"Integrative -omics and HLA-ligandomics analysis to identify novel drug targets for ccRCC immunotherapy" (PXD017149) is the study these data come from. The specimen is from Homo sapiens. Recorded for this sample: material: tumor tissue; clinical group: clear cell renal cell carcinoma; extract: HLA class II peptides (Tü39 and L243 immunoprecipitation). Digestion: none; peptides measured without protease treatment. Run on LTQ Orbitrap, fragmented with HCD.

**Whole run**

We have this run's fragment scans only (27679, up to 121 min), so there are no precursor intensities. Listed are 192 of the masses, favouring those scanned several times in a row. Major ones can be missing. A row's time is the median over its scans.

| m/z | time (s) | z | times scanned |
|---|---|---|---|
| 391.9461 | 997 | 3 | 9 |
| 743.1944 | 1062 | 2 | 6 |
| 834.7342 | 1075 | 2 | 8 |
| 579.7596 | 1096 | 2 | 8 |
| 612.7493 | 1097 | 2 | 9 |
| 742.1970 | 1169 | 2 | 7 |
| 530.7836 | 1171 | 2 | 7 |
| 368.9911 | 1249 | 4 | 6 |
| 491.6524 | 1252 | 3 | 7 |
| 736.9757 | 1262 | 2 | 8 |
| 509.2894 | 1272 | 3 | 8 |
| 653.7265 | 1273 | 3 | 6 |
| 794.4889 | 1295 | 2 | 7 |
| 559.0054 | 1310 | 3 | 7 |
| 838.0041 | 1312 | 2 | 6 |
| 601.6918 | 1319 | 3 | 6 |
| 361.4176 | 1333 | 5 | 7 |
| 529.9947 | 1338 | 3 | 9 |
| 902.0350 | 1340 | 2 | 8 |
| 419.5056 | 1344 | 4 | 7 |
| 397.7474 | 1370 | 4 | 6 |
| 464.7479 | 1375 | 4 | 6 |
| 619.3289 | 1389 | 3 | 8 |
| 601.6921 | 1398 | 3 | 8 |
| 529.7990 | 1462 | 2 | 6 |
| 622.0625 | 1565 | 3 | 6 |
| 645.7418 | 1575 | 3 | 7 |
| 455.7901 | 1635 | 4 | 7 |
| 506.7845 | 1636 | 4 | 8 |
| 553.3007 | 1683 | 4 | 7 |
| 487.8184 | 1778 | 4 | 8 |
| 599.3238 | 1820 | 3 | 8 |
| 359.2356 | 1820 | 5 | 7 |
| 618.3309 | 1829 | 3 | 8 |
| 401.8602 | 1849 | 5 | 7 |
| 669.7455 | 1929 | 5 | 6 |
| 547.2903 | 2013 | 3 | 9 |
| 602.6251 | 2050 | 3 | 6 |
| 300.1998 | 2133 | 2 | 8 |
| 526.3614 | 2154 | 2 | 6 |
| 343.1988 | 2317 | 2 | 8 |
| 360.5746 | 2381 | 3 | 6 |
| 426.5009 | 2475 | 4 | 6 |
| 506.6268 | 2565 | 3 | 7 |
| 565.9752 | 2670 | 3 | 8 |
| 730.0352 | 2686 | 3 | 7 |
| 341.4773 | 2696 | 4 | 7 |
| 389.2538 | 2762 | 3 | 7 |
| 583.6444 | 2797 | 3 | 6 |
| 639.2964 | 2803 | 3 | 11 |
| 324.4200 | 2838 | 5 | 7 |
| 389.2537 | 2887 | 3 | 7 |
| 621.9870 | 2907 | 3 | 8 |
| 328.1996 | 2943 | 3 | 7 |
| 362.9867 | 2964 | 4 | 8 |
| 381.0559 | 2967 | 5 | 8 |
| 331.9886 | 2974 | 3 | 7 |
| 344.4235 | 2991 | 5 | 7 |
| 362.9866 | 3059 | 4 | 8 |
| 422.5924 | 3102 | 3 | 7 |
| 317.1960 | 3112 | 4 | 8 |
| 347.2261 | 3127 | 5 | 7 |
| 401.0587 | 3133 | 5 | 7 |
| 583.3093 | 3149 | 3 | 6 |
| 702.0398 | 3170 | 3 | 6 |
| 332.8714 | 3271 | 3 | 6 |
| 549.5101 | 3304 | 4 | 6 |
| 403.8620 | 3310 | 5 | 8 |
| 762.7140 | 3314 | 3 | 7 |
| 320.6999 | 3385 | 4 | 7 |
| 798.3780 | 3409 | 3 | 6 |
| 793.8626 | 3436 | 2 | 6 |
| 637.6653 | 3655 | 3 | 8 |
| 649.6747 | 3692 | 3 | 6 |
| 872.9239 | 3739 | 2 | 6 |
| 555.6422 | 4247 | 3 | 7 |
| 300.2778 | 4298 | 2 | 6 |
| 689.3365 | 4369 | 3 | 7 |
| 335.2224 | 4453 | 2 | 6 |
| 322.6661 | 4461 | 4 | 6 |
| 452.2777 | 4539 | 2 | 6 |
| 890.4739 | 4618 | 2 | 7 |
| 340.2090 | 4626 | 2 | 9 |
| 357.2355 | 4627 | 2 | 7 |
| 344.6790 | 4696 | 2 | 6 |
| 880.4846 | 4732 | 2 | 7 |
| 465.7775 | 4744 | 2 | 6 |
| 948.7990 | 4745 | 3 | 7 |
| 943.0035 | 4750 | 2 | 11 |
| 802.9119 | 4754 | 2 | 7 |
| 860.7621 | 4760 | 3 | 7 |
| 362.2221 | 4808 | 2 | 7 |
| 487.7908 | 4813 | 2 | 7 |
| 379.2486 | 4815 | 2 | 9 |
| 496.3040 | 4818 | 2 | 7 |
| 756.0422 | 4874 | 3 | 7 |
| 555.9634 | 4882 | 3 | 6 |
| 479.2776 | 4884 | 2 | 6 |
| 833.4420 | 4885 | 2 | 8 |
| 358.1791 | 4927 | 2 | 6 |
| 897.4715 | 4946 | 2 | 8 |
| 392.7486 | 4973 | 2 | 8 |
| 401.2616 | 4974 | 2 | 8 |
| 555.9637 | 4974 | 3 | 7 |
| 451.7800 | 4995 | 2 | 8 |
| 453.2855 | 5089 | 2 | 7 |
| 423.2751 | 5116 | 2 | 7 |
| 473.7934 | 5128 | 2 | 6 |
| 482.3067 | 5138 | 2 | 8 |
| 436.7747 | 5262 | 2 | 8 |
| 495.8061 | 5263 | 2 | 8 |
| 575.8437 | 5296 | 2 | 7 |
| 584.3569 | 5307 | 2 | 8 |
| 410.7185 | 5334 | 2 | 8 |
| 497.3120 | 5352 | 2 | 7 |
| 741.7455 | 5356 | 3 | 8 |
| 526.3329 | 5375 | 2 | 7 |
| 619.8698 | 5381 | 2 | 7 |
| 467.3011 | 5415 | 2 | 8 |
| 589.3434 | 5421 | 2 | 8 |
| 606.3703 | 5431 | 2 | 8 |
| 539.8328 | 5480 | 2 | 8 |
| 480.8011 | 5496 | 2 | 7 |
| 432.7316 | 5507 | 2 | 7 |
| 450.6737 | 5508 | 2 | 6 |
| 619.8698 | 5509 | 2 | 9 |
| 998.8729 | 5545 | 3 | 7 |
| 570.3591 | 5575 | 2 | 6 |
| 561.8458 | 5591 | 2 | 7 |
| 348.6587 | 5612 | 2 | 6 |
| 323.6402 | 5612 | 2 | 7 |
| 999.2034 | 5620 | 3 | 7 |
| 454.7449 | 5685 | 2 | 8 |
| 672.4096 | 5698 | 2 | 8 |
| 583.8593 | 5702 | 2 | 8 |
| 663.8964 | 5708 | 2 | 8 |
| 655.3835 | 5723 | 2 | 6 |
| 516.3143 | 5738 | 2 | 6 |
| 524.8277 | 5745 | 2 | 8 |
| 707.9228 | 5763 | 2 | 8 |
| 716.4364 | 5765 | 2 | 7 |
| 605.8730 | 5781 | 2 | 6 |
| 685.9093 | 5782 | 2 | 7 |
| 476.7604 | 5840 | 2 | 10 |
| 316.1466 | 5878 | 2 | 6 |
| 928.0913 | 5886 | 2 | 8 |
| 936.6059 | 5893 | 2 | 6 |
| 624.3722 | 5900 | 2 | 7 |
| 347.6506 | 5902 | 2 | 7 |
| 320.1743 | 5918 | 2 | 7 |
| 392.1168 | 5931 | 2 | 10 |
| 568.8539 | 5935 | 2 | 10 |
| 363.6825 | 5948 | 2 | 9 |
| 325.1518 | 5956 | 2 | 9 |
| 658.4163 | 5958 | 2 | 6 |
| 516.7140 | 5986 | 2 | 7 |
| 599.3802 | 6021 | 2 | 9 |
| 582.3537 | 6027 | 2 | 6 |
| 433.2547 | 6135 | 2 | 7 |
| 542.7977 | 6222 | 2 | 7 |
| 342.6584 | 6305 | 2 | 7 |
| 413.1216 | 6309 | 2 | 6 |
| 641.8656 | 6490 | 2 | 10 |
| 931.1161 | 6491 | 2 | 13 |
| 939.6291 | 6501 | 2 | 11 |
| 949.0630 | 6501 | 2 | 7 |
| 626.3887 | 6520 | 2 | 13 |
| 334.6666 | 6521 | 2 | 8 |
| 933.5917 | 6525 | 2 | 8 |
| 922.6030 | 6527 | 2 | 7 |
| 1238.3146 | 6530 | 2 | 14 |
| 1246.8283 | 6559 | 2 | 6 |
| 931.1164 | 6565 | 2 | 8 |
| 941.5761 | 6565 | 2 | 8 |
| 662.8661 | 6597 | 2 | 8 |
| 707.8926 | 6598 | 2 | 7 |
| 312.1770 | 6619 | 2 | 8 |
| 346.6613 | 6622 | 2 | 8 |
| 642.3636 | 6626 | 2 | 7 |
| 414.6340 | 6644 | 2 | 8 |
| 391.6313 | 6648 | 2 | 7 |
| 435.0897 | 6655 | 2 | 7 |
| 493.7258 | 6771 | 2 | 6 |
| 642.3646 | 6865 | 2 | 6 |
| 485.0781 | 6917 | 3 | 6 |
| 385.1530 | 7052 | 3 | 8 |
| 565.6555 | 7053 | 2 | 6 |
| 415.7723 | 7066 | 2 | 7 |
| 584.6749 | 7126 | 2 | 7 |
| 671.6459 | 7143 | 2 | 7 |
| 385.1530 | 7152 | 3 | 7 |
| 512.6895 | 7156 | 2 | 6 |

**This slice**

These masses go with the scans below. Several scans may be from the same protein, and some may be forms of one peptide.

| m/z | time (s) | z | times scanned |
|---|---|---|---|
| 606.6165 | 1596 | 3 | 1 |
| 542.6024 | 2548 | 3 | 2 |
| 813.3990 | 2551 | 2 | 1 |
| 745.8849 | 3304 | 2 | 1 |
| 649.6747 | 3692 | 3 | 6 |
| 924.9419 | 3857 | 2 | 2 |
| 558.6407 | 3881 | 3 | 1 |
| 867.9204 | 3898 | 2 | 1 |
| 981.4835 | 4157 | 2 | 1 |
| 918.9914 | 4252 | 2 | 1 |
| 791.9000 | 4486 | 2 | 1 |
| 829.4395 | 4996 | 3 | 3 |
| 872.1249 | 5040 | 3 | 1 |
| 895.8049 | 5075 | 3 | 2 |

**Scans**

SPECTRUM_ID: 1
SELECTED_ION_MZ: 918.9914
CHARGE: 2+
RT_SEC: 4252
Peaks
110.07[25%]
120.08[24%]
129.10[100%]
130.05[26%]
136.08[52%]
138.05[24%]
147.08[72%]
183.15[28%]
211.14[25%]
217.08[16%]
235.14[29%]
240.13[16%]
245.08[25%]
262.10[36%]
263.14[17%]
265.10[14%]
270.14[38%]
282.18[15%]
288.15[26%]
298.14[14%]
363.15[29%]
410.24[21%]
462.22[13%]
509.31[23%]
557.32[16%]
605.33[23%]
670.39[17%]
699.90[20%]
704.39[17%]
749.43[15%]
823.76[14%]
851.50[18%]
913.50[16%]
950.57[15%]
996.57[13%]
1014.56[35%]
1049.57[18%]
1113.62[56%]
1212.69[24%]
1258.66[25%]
Peak labels: 130.05 = y1-NH3, 136.08 = immonium Y, 147.08 = y1, 183.15 = int PI-CO, 211.14 = int PI, 217.08 = int TD, 235.14 = a2, 245.08 = y2-NH3, 262.10 = y2, 263.14 = b2, 282.18 = int PIA, 363.15 = y3, 410.24 = int PIAQ, 462.22 = y4, 509.31 = int PIAQV, 557.32 = b10++, 1014.56 = b9, 1113.62 = b10
Possible peptides:
1. YVPIAQVKDVYVVTDQ (90%)

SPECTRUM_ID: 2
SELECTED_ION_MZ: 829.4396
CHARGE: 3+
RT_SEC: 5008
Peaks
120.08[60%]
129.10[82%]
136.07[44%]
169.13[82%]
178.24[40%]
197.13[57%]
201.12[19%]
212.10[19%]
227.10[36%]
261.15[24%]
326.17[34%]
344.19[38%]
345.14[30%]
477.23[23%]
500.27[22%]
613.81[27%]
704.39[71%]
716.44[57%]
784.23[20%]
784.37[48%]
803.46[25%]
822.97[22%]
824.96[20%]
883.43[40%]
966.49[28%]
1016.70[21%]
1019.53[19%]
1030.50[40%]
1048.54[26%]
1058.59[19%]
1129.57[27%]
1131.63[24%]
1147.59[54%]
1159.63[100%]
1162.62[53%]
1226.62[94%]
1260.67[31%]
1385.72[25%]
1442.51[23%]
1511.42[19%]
Peak labels: 120.08 = immonium F, 136.07 = immonium Y, 169.13 = int PV-CO, 197.13 = int PV, 201.12 = int VT, 261.15 = y2, 326.17 = b3-NH3, 344.19 = int PVF, 345.14 = int TDQ, 477.23 = int DVYV, 613.81 = y10++, 704.39 = b6, 784.37 = y6, 803.46 = b7, 883.43 = y7, 1019.53 = b9, 1030.50 = y8, 1129.57 = y9, 1147.59 = b10, 1162.62 = y10-CH4SO, 1226.62 = y10, 1260.67 = b11
Possible peptides:
1. VKDVYVVTDQIPVFVTM[+15.9949]FQKN (99%)

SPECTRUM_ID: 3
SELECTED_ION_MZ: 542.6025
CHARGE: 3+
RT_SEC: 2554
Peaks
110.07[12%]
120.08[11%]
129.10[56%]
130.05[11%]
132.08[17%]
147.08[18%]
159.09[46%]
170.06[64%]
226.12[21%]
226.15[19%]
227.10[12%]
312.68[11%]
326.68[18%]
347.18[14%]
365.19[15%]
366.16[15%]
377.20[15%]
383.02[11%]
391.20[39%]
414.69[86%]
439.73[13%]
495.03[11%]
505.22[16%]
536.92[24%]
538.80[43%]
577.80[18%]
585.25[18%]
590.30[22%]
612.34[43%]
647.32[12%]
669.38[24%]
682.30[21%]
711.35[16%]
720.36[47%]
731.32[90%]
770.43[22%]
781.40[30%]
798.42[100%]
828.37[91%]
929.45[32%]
Peak labels: 130.05 = y1-NH3, 147.08 = y1, 159.09 = immonium W, 227.10 = int EP, 326.68 = b6-NH3++, 366.16 = y6++, 391.20 = b7-NH3++, 414.69 = y7++, 439.73 = b8-NH3++, 505.22 = y4, 536.92 = p-NH3+++, 585.25 = int PEKDD, 647.32 = y11-H2O++, 669.38 = b6, 682.30 = int PPEKDD, 711.35 = y13-H2O++, 720.36 = y13++, 731.32 = y6, 770.43 = a7, 781.40 = b7-NH3, 798.42 = b7, 828.37 = y7
Possible peptides:
1. WGARVVEPPEKDDQ (90%)

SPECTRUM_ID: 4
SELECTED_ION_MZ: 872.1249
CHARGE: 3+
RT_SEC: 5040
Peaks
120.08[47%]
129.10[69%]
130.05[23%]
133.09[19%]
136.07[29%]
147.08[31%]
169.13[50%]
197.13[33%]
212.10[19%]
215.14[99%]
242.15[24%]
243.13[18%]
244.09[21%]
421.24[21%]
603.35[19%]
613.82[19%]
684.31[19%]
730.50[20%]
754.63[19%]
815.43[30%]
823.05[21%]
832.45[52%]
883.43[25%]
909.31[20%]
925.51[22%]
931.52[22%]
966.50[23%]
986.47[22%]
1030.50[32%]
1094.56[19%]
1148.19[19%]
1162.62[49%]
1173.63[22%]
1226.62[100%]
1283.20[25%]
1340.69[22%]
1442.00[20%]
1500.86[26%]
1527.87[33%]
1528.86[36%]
Compared with scan 2, this peptide measures about 128.06 Da heavier. Recurring here: that scan's y7, y8, y10 and y10++. Moved by the same mass: that scan's b6 to 832.45 (b7 here), b7 to 931.52 (b8 here).
Peak labels: 120.08 = immonium F, 136.07 = immonium Y, 613.82 = y10++, 815.43 = b7-NH3, 832.45 = b7, 883.43 = y7, 931.52 = b8, 966.50 = y8-CH4SO, 1030.50 = y8, 1162.62 = y10-CH4SO, 1226.62 = y10
Possible peptides:
1. QVKDVYVVTDQIPVFVTM[+15.9949]FQKN (60%)

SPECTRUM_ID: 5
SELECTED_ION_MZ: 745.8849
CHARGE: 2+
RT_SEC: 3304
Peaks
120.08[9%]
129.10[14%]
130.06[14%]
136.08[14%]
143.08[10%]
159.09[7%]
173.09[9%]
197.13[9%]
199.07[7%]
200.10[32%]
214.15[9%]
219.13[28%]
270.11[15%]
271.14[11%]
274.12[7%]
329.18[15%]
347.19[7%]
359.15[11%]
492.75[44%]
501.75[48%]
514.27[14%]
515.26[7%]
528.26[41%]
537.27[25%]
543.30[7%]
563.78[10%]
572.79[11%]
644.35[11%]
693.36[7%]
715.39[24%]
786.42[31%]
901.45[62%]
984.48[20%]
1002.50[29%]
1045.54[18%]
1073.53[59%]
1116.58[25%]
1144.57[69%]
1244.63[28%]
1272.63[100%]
Peak labels: 143.08 = int AA, 159.09 = immonium W, 173.09 = int TA, 200.10 = int AQ, 219.13 = y2, 271.14 = int AAQ, 274.12 = int SW, 329.18 = y3-H2O, 347.19 = y3, 359.15 = int TAAD, 492.75 = b9-H2O++, 501.75 = b9++, 528.26 = b10-H2O++, 537.27 = b10++, 543.30 = b4, 563.78 = b11-H2O++, 572.79 = b11++, 644.35 = b5, 693.36 = b13++, 715.39 = b6, 786.42 = b7, 901.45 = b8, 984.48 = b9-H2O, 1002.50 = b9, 1045.54 = a10, 1073.53 = b10, 1116.58 = a11, 1144.57 = b11, 1244.63 = a12, 1272.63 = b12
Possible peptides:
1. LRSWTAADTAAQIS (99%)

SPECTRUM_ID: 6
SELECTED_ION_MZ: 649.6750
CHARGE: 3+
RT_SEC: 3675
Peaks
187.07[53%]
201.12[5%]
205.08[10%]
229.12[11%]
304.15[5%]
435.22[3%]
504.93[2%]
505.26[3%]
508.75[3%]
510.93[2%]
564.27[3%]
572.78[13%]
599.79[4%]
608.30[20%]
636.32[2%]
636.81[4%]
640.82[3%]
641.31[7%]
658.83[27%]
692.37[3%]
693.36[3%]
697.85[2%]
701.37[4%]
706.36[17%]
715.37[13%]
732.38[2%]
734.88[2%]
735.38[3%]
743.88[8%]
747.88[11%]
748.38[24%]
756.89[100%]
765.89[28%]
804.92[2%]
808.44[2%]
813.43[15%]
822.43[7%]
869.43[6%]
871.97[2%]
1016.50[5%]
Peak labels: 187.07 = y2-H2O, 201.12 = int VE-CO, 205.08 = y2, 229.12 = int VE, 304.15 = y3, 435.22 = b7++, 508.75 = b8++, 564.27 = b9-NH3++, 572.78 = b9++, 599.79 = b10-NH3++, 608.30 = b10++, 658.83 = b11++, 706.36 = b12-H2O++, 715.37 = b12++, 732.38 = b6, 756.89 = b13-H2O++, 765.89 = b13++, 813.43 = b14-H2O++, 822.43 = b14++, 869.43 = b7, 871.97 = b15++, 1016.50 = b8
Possible peptides:
1. QINRYGHFQATITIVEG (99%)

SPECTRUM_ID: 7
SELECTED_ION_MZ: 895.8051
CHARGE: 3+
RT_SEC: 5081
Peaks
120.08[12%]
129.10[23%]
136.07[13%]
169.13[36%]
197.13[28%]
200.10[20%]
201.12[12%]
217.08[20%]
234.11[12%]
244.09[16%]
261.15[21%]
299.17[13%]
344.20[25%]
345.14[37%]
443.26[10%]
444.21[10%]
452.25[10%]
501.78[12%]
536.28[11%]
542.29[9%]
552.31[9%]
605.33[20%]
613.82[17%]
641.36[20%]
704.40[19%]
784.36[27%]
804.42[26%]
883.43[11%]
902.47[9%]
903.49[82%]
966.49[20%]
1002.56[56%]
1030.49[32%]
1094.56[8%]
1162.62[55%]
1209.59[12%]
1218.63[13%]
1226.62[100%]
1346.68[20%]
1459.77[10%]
Relative to scan 2, this peptide measures about 199.10 Da heavier. Shared peaks include that scan's y2, y6, y7, y8, y10 and y10++. Moved by the same mass: scan 2's b6 to 903.49 (b8 here), b7 to 1002.56 (b9 here), b9 to 1218.63 (b11 here), b10 to 1346.68 (b12 here), b11 to 1459.77 (b13 here).
Peak labels: 120.08 = immonium F, 136.07 = immonium Y, 169.13 = int PV-CO, 197.13 = int PV, 200.10 = b2, 201.12 = int VT, 217.08 = int TD, 244.09 = int DQ, 261.15 = y2, 299.17 = b3, 344.20 = int PVF, 345.14 = int TDQ, 443.26 = int PVFV, 444.21 = int VTDQ, 452.25 = b8++, 501.78 = b9++, 536.28 = y4, 542.29 = b5, 552.31 = b10++, 613.82 = y10++, 641.36 = b6, 784.36 = y6, 804.42 = b7, 883.43 = y7, 903.49 = b8, 1002.56 = b9, 1030.49 = y8, 1162.62 = y10-CH4SO, 1209.59 = y10-NH3, 1218.63 = b11, 1226.62 = y10, 1346.68 = b12, 1459.77 = b13
Possible peptides:
1. AQVKDVYVVTDQIPVFVTM[+15.9949]FQKN (99%)

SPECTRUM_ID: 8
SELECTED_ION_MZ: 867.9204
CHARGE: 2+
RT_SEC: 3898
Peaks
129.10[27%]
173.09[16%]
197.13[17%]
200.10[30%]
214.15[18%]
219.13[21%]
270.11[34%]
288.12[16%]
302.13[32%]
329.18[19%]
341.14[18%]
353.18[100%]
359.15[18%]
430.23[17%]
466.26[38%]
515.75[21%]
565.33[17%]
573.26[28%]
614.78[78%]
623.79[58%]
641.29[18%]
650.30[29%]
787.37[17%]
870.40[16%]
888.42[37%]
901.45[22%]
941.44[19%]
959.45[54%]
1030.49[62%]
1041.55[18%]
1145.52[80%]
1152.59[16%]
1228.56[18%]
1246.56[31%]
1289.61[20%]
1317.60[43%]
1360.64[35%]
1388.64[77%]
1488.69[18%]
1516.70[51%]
Compared with scan 5, the neutral mass is about 244.07 Da heavier. Shared peaks include scan 5's y2. Shifted by that mass: scan 5's b4 to 787.37 (b6 here), b5 to 888.42 (b7 here), b6 to 959.45 (b8 here), b7 to 1030.49 (b9 here), b8 to 1145.52 (b10 here).
Peak labels: 173.09 = int TA, 200.10 = int AQ, 219.13 = y2, 270.11 = int ADT-H2O, 288.12 = int ADT, 329.18 = y3-H2O, 359.15 = int TAAD, 515.75 = b9++, 573.26 = b10++, 614.78 = b11-H2O++, 623.79 = b11++, 650.30 = b12-H2O++, 787.37 = b6, 870.40 = b7-H2O, 888.42 = b7, 941.44 = b8-H2O, 959.45 = b8, 1030.49 = b9, 1145.52 = b10, 1228.56 = b11-H2O, 1246.56 = b11, 1289.61 = a12, 1317.60 = b12, 1360.64 = y13-NH3, 1388.64 = b13, 1488.69 = a14, 1516.70 = b14
Possible peptides:
1. EDLRSWTAADTAAQIS (99%)

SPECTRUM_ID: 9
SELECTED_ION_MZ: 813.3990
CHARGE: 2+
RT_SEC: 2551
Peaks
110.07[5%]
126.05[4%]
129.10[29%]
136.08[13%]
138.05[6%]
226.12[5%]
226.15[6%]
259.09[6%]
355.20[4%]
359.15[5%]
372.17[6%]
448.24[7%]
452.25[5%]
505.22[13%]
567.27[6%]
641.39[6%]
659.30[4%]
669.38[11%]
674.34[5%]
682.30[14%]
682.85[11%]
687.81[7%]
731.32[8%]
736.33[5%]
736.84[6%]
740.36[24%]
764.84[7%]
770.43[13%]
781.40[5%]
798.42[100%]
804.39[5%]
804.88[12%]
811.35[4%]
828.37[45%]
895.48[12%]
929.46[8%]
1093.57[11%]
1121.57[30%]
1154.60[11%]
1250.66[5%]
Same neutral mass as scan 3, in a different charge state and at about the same time. Recurring here: scan 3's b6, b7, y4, y6 and y7.
Peak labels: 355.20 = int PEK, 359.15 = int KDD, 448.24 = b8++, 452.25 = int PPEK, 505.22 = y4, 567.27 = int PPEKD, 641.39 = a6, 669.38 = b6, 682.30 = int PPEKDD, 682.85 = b12++, 731.32 = y6, 740.36 = b13++, 770.43 = a7, 781.40 = b7-NH3, 798.42 = b7, 804.39 = p-H2O++, 804.88 = p-NH3++, 811.35 = y7-NH3, 828.37 = y7, 895.48 = b8, 1093.57 = a10, 1121.57 = b10
Possible peptides:
1. WGARVVEPPEKDDQ (90%)

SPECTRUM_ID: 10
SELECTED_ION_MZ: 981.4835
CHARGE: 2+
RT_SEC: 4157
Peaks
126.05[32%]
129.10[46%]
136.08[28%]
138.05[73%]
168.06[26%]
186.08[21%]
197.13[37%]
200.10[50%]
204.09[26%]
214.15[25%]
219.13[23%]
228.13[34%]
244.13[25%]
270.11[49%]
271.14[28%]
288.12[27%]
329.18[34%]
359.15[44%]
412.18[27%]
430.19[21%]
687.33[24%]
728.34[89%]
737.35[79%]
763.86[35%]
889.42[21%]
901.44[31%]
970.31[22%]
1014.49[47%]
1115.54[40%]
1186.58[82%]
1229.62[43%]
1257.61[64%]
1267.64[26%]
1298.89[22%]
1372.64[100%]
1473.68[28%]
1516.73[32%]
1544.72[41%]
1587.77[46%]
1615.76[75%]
Compared with scan 8, this peptide measures about 227.13 Da heavier. Recurring here: scan 8's y2. Moved by the same mass: that scan's b6 to 1014.49 (b8 here), b7 to 1115.54 (b9 here), b8 to 1186.58 (b10 here), b9 to 1257.61 (b11 here), b10 to 1372.64 (b12 here).
Peak labels: 200.10 = int AQ, 219.13 = y2, 228.13 = b2, 244.13 = int TAA, 270.11 = int ADT-H2O, 271.14 = int AAQ, 288.12 = int ADT, 329.18 = a3, 359.15 = int TAAD, 687.33 = y7-H2O, 728.34 = b13-H2O++, 737.35 = b13++, 763.86 = b14-H2O++, 1014.49 = b8, 1115.54 = b9, 1186.58 = b10, 1229.62 = a11, 1257.61 = b11, 1372.64 = b12, 1473.68 = b13, 1516.73 = a14, 1544.72 = b14, 1587.77 = y15-H2O, 1615.76 = b15
Possible peptides:
1. LNEDLRSWTAADTAAQIS (99%)

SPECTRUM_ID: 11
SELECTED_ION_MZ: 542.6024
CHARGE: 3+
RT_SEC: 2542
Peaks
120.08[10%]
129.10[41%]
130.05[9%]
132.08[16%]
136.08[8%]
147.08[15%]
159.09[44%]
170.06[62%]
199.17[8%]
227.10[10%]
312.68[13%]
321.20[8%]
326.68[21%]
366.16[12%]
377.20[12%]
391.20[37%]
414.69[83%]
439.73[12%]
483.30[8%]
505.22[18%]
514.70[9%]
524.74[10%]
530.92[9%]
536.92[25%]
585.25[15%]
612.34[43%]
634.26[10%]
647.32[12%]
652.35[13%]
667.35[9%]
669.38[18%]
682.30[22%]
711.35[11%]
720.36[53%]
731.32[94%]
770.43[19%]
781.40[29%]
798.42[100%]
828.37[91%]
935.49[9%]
The same precursor as scan 3 and at about the same time. The peaks in common include scan 3's b7, y1, y4, y6, y6++, y7, y7++ and y13++.
Peak labels: 130.05 = y1-NH3, 147.08 = y1, 159.09 = immonium W, 227.10 = int EP, 326.68 = b6-NH3++, 366.16 = y6++, 391.20 = b7-NH3++, 414.69 = y7++, 439.73 = b8-NH3++, 505.22 = y4, 536.92 = p-NH3+++, 585.25 = int PEKDD, 634.26 = y5, 647.32 = y11-H2O++, 652.35 = b6-NH3, 669.38 = b6, 682.30 = int PPEKDD, 711.35 = y13-H2O++, 720.36 = y13++, 731.32 = y6, 770.43 = a7, 781.40 = b7-NH3, 798.42 = b7, 828.37 = y7
Possible peptides:
1. WGARVVEPPEKDDQ (99%)

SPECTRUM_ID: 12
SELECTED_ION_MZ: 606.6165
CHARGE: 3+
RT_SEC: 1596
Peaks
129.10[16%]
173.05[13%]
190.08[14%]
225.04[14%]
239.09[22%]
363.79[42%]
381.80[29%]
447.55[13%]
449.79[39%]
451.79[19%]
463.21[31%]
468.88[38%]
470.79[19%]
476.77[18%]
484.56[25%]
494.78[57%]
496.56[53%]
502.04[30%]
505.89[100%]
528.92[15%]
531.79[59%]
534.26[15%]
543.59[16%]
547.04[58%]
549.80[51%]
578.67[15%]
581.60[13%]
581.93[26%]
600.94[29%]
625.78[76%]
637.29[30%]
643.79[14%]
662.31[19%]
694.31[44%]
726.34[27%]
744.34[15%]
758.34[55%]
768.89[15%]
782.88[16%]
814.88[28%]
Peak labels: 173.05 = y2-NH3, 190.08 = y2, 600.94 = p-NH3+++, 637.29 = b10++, 694.31 = b11++, 758.34 = b12++, 814.88 = b13++
Possible peptides:
1. ERPSAYM[+15.9949]REHNQLNG (90%)

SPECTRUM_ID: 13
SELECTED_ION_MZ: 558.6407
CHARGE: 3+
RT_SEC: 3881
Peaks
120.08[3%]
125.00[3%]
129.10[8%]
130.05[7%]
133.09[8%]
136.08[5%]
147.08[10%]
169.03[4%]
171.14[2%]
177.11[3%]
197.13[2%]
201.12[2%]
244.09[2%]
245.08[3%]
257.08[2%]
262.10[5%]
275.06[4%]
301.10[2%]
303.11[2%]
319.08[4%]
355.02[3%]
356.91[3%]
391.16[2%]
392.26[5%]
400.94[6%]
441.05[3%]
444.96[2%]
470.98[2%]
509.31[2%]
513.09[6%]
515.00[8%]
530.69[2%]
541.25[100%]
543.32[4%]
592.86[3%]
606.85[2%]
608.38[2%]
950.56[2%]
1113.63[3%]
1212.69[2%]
Against scan 1, the neutral mass is about 163.07 Da lighter. The peaks in common include that scan's y1 and y2. Moved by the same mass: scan 1's b10 to 950.56 (b9 here).
Peak labels: 130.05 = y1-NH3, 136.08 = immonium Y, 147.08 = y1, 197.13 = b2, 244.09 = y2-H2O, 245.08 = y2-NH3, 262.10 = y2, 509.31 = b5, 606.85 = b11++, 608.38 = b6, 950.56 = b9, 1113.63 = b10, 1212.69 = b11
Possible peptides:
1. VPIAQVKDVYVVTDQ (99%)

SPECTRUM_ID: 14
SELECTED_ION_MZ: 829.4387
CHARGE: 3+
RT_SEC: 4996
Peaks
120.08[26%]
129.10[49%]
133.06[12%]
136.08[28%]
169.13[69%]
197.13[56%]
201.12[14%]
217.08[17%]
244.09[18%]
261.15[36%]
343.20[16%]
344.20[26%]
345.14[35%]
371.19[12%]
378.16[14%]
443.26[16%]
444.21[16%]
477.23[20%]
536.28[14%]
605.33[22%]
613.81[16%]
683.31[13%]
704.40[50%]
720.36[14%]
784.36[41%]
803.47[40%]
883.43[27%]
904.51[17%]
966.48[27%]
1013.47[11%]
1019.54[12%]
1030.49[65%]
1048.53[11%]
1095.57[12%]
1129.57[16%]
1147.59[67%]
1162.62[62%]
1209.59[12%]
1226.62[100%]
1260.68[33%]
Same precursor as scan 2 and at about the same time. Recurring here: scan 2's b11, y2, y6, y7, y8, y9, y10 and y10++.
Peak labels: 120.08 = immonium F, 133.06 = y1, 136.08 = immonium Y, 169.13 = int PV-CO, 197.13 = int PV, 201.12 = int VT, 217.08 = int TD, 244.09 = int DQ, 261.15 = y2, 343.20 = b3, 344.20 = int PVF, 345.14 = int TDQ, 378.16 = int DVY, 443.26 = int PVFV, 444.21 = int VTDQ, 477.23 = int DVYV, 536.28 = y4, 605.33 = b5, 613.81 = y10++, 683.31 = y5, 704.40 = b6, 720.36 = y6-CH4SO, 784.36 = y6, 803.47 = b7, 883.43 = y7, 904.51 = b8, 1013.47 = y8-NH3, 1019.54 = b9, 1030.49 = y8, 1129.57 = y9, 1147.59 = b10, 1162.62 = y10-CH4SO, 1209.59 = y10-NH3, 1226.62 = y10, 1260.68 = b11
Possible peptides:
1. VKDVYVVTDQIPVFVTM[+15.9949]FQKN (99%)

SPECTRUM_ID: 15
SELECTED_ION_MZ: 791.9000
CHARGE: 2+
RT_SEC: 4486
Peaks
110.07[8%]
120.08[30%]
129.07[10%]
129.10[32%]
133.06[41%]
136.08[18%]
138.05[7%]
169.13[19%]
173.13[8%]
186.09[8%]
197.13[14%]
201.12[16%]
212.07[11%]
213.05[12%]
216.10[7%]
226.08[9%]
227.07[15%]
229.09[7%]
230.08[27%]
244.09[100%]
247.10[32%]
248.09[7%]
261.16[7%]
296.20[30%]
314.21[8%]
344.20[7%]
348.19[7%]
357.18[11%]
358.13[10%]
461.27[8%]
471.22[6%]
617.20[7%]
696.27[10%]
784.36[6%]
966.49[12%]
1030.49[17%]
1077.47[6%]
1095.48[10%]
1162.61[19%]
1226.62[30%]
Relative to scan 14, this peptide measures about 903.51 Da lighter. Recurring here: that scan's y1, y2, y6, y8 and y10. Shifted by that mass: scan 14's b10 to 244.09 (b2 here), b11 to 357.18 (b3 here).
Peak labels: 120.08 = immonium F, 133.06 = y1, 169.13 = int PV-CO, 173.13 = int VT-CO, 197.13 = int PV, 201.12 = int VT, 216.10 = a2, 226.08 = b2-H2O, 227.07 = b2-NH3, 244.09 = b2, 261.16 = y2, 344.20 = int PVF, 348.19 = int FVT, 357.18 = b3, 784.36 = y6, 1030.49 = y8, 1162.61 = y10-CH4SO, 1226.62 = y10
Possible peptides:
1. DQIPVFVTM[+15.9949]FQKN (99%)

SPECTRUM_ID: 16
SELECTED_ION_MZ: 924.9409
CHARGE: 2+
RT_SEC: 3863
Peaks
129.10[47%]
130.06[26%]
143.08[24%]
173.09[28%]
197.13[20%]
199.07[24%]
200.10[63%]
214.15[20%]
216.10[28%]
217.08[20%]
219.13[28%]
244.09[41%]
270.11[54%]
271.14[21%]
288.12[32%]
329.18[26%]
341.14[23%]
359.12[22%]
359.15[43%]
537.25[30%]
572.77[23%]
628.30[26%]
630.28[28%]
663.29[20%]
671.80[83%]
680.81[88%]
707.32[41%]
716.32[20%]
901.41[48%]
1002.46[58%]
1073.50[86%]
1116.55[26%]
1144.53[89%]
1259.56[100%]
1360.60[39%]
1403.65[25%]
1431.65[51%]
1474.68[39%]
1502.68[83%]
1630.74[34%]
Compared with scan 10, the neutral mass is about 113.09 Da lighter. The peaks in common include scan 10's y2. Moved by the same mass: that scan's b8 to 901.41 (b7 here), b9 to 1002.46 (b8 here), b10 to 1073.50 (b9 here), b11 to 1144.53 (b10 here), b12 to 1259.56 (b11 here).
Peak labels: 143.08 = int AA, 173.09 = int TA, 199.07 = int DT-H2O, 200.10 = int AQ, 216.10 = a2, 217.08 = int DT, 219.13 = y2, 244.09 = b2, 270.11 = int ADT-H2O, 271.14 = int AAQ, 288.12 = int ADT, 329.18 = y3-H2O, 359.12 = b3, 359.15 = int TAAD, 537.25 = b9++, 572.77 = b10++, 628.30 = b5, 630.28 = b11++, 671.80 = b12-H2O++, 680.81 = b12++, 707.32 = b13-H2O++, 716.32 = b13++, 901.41 = b7, 1002.46 = b8, 1073.50 = b9, 1144.53 = b10, 1259.56 = b11, 1360.60 = b12, 1403.65 = a13, 1431.65 = b13, 1474.68 = a14, 1502.68 = b14, 1630.74 = b15
Possible peptides:
1. NEDLRSWTAADTAAQIS (99%)

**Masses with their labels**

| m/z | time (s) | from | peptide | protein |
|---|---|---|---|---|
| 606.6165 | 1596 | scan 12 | ERPSAYM[+15.9949]REHNQLNG | GPNMB |
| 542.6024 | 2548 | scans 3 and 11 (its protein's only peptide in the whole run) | WGARVVEPPEKDDQ | PRAP1 (rests on one peptide) |
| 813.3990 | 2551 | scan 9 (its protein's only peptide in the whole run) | WGARVVEPPEKDDQ | PRAP1 (rests on one peptide) |
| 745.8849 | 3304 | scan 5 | LRSWTAADTAAQIS | HLA-G |
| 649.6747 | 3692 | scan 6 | QINRYGHFQATITIVEG | GPNMB |
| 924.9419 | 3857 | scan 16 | NEDLRSWTAADTAAQIS | HLA-G |
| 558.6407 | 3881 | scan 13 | VPIAQVKDVYVVTDQ | GPNMB |
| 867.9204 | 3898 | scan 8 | EDLRSWTAADTAAQIS | HLA-G |
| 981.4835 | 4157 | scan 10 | LNEDLRSWTAADTAAQIS | HLA-G |
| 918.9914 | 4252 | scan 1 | YVPIAQVKDVYVVTDQ | GPNMB |
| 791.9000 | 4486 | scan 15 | DQIPVFVTM[+15.9949]FQKN | GPNMB |
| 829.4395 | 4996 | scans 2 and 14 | VKDVYVVTDQIPVFVTM[+15.9949]FQKN | GPNMB |
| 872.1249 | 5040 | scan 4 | QVKDVYVVTDQIPVFVTM[+15.9949]FQKN (uncertain) | GPNMB, if the peptide is right |
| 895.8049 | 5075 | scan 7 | AQVKDVYVVTDQIPVFVTM[+15.9949]FQKN | GPNMB |

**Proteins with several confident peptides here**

- Scans 1, 2, 6, 7, 12, 13, 14 and 15: 7 peptides of Transmembrane glycoprotein NMB (GPNMB, Q14956). These scans cover residues 32-46, 220-246 and 370-386 of its 572 residues. Scan 4 may belong here too.
- Scans 5, 8, 10 and 16: 4 peptides of HLA class I histocompatibility antigen, alpha chain G (HLA-G, P17693). These scans cover residues 150-167 of its 338 residues.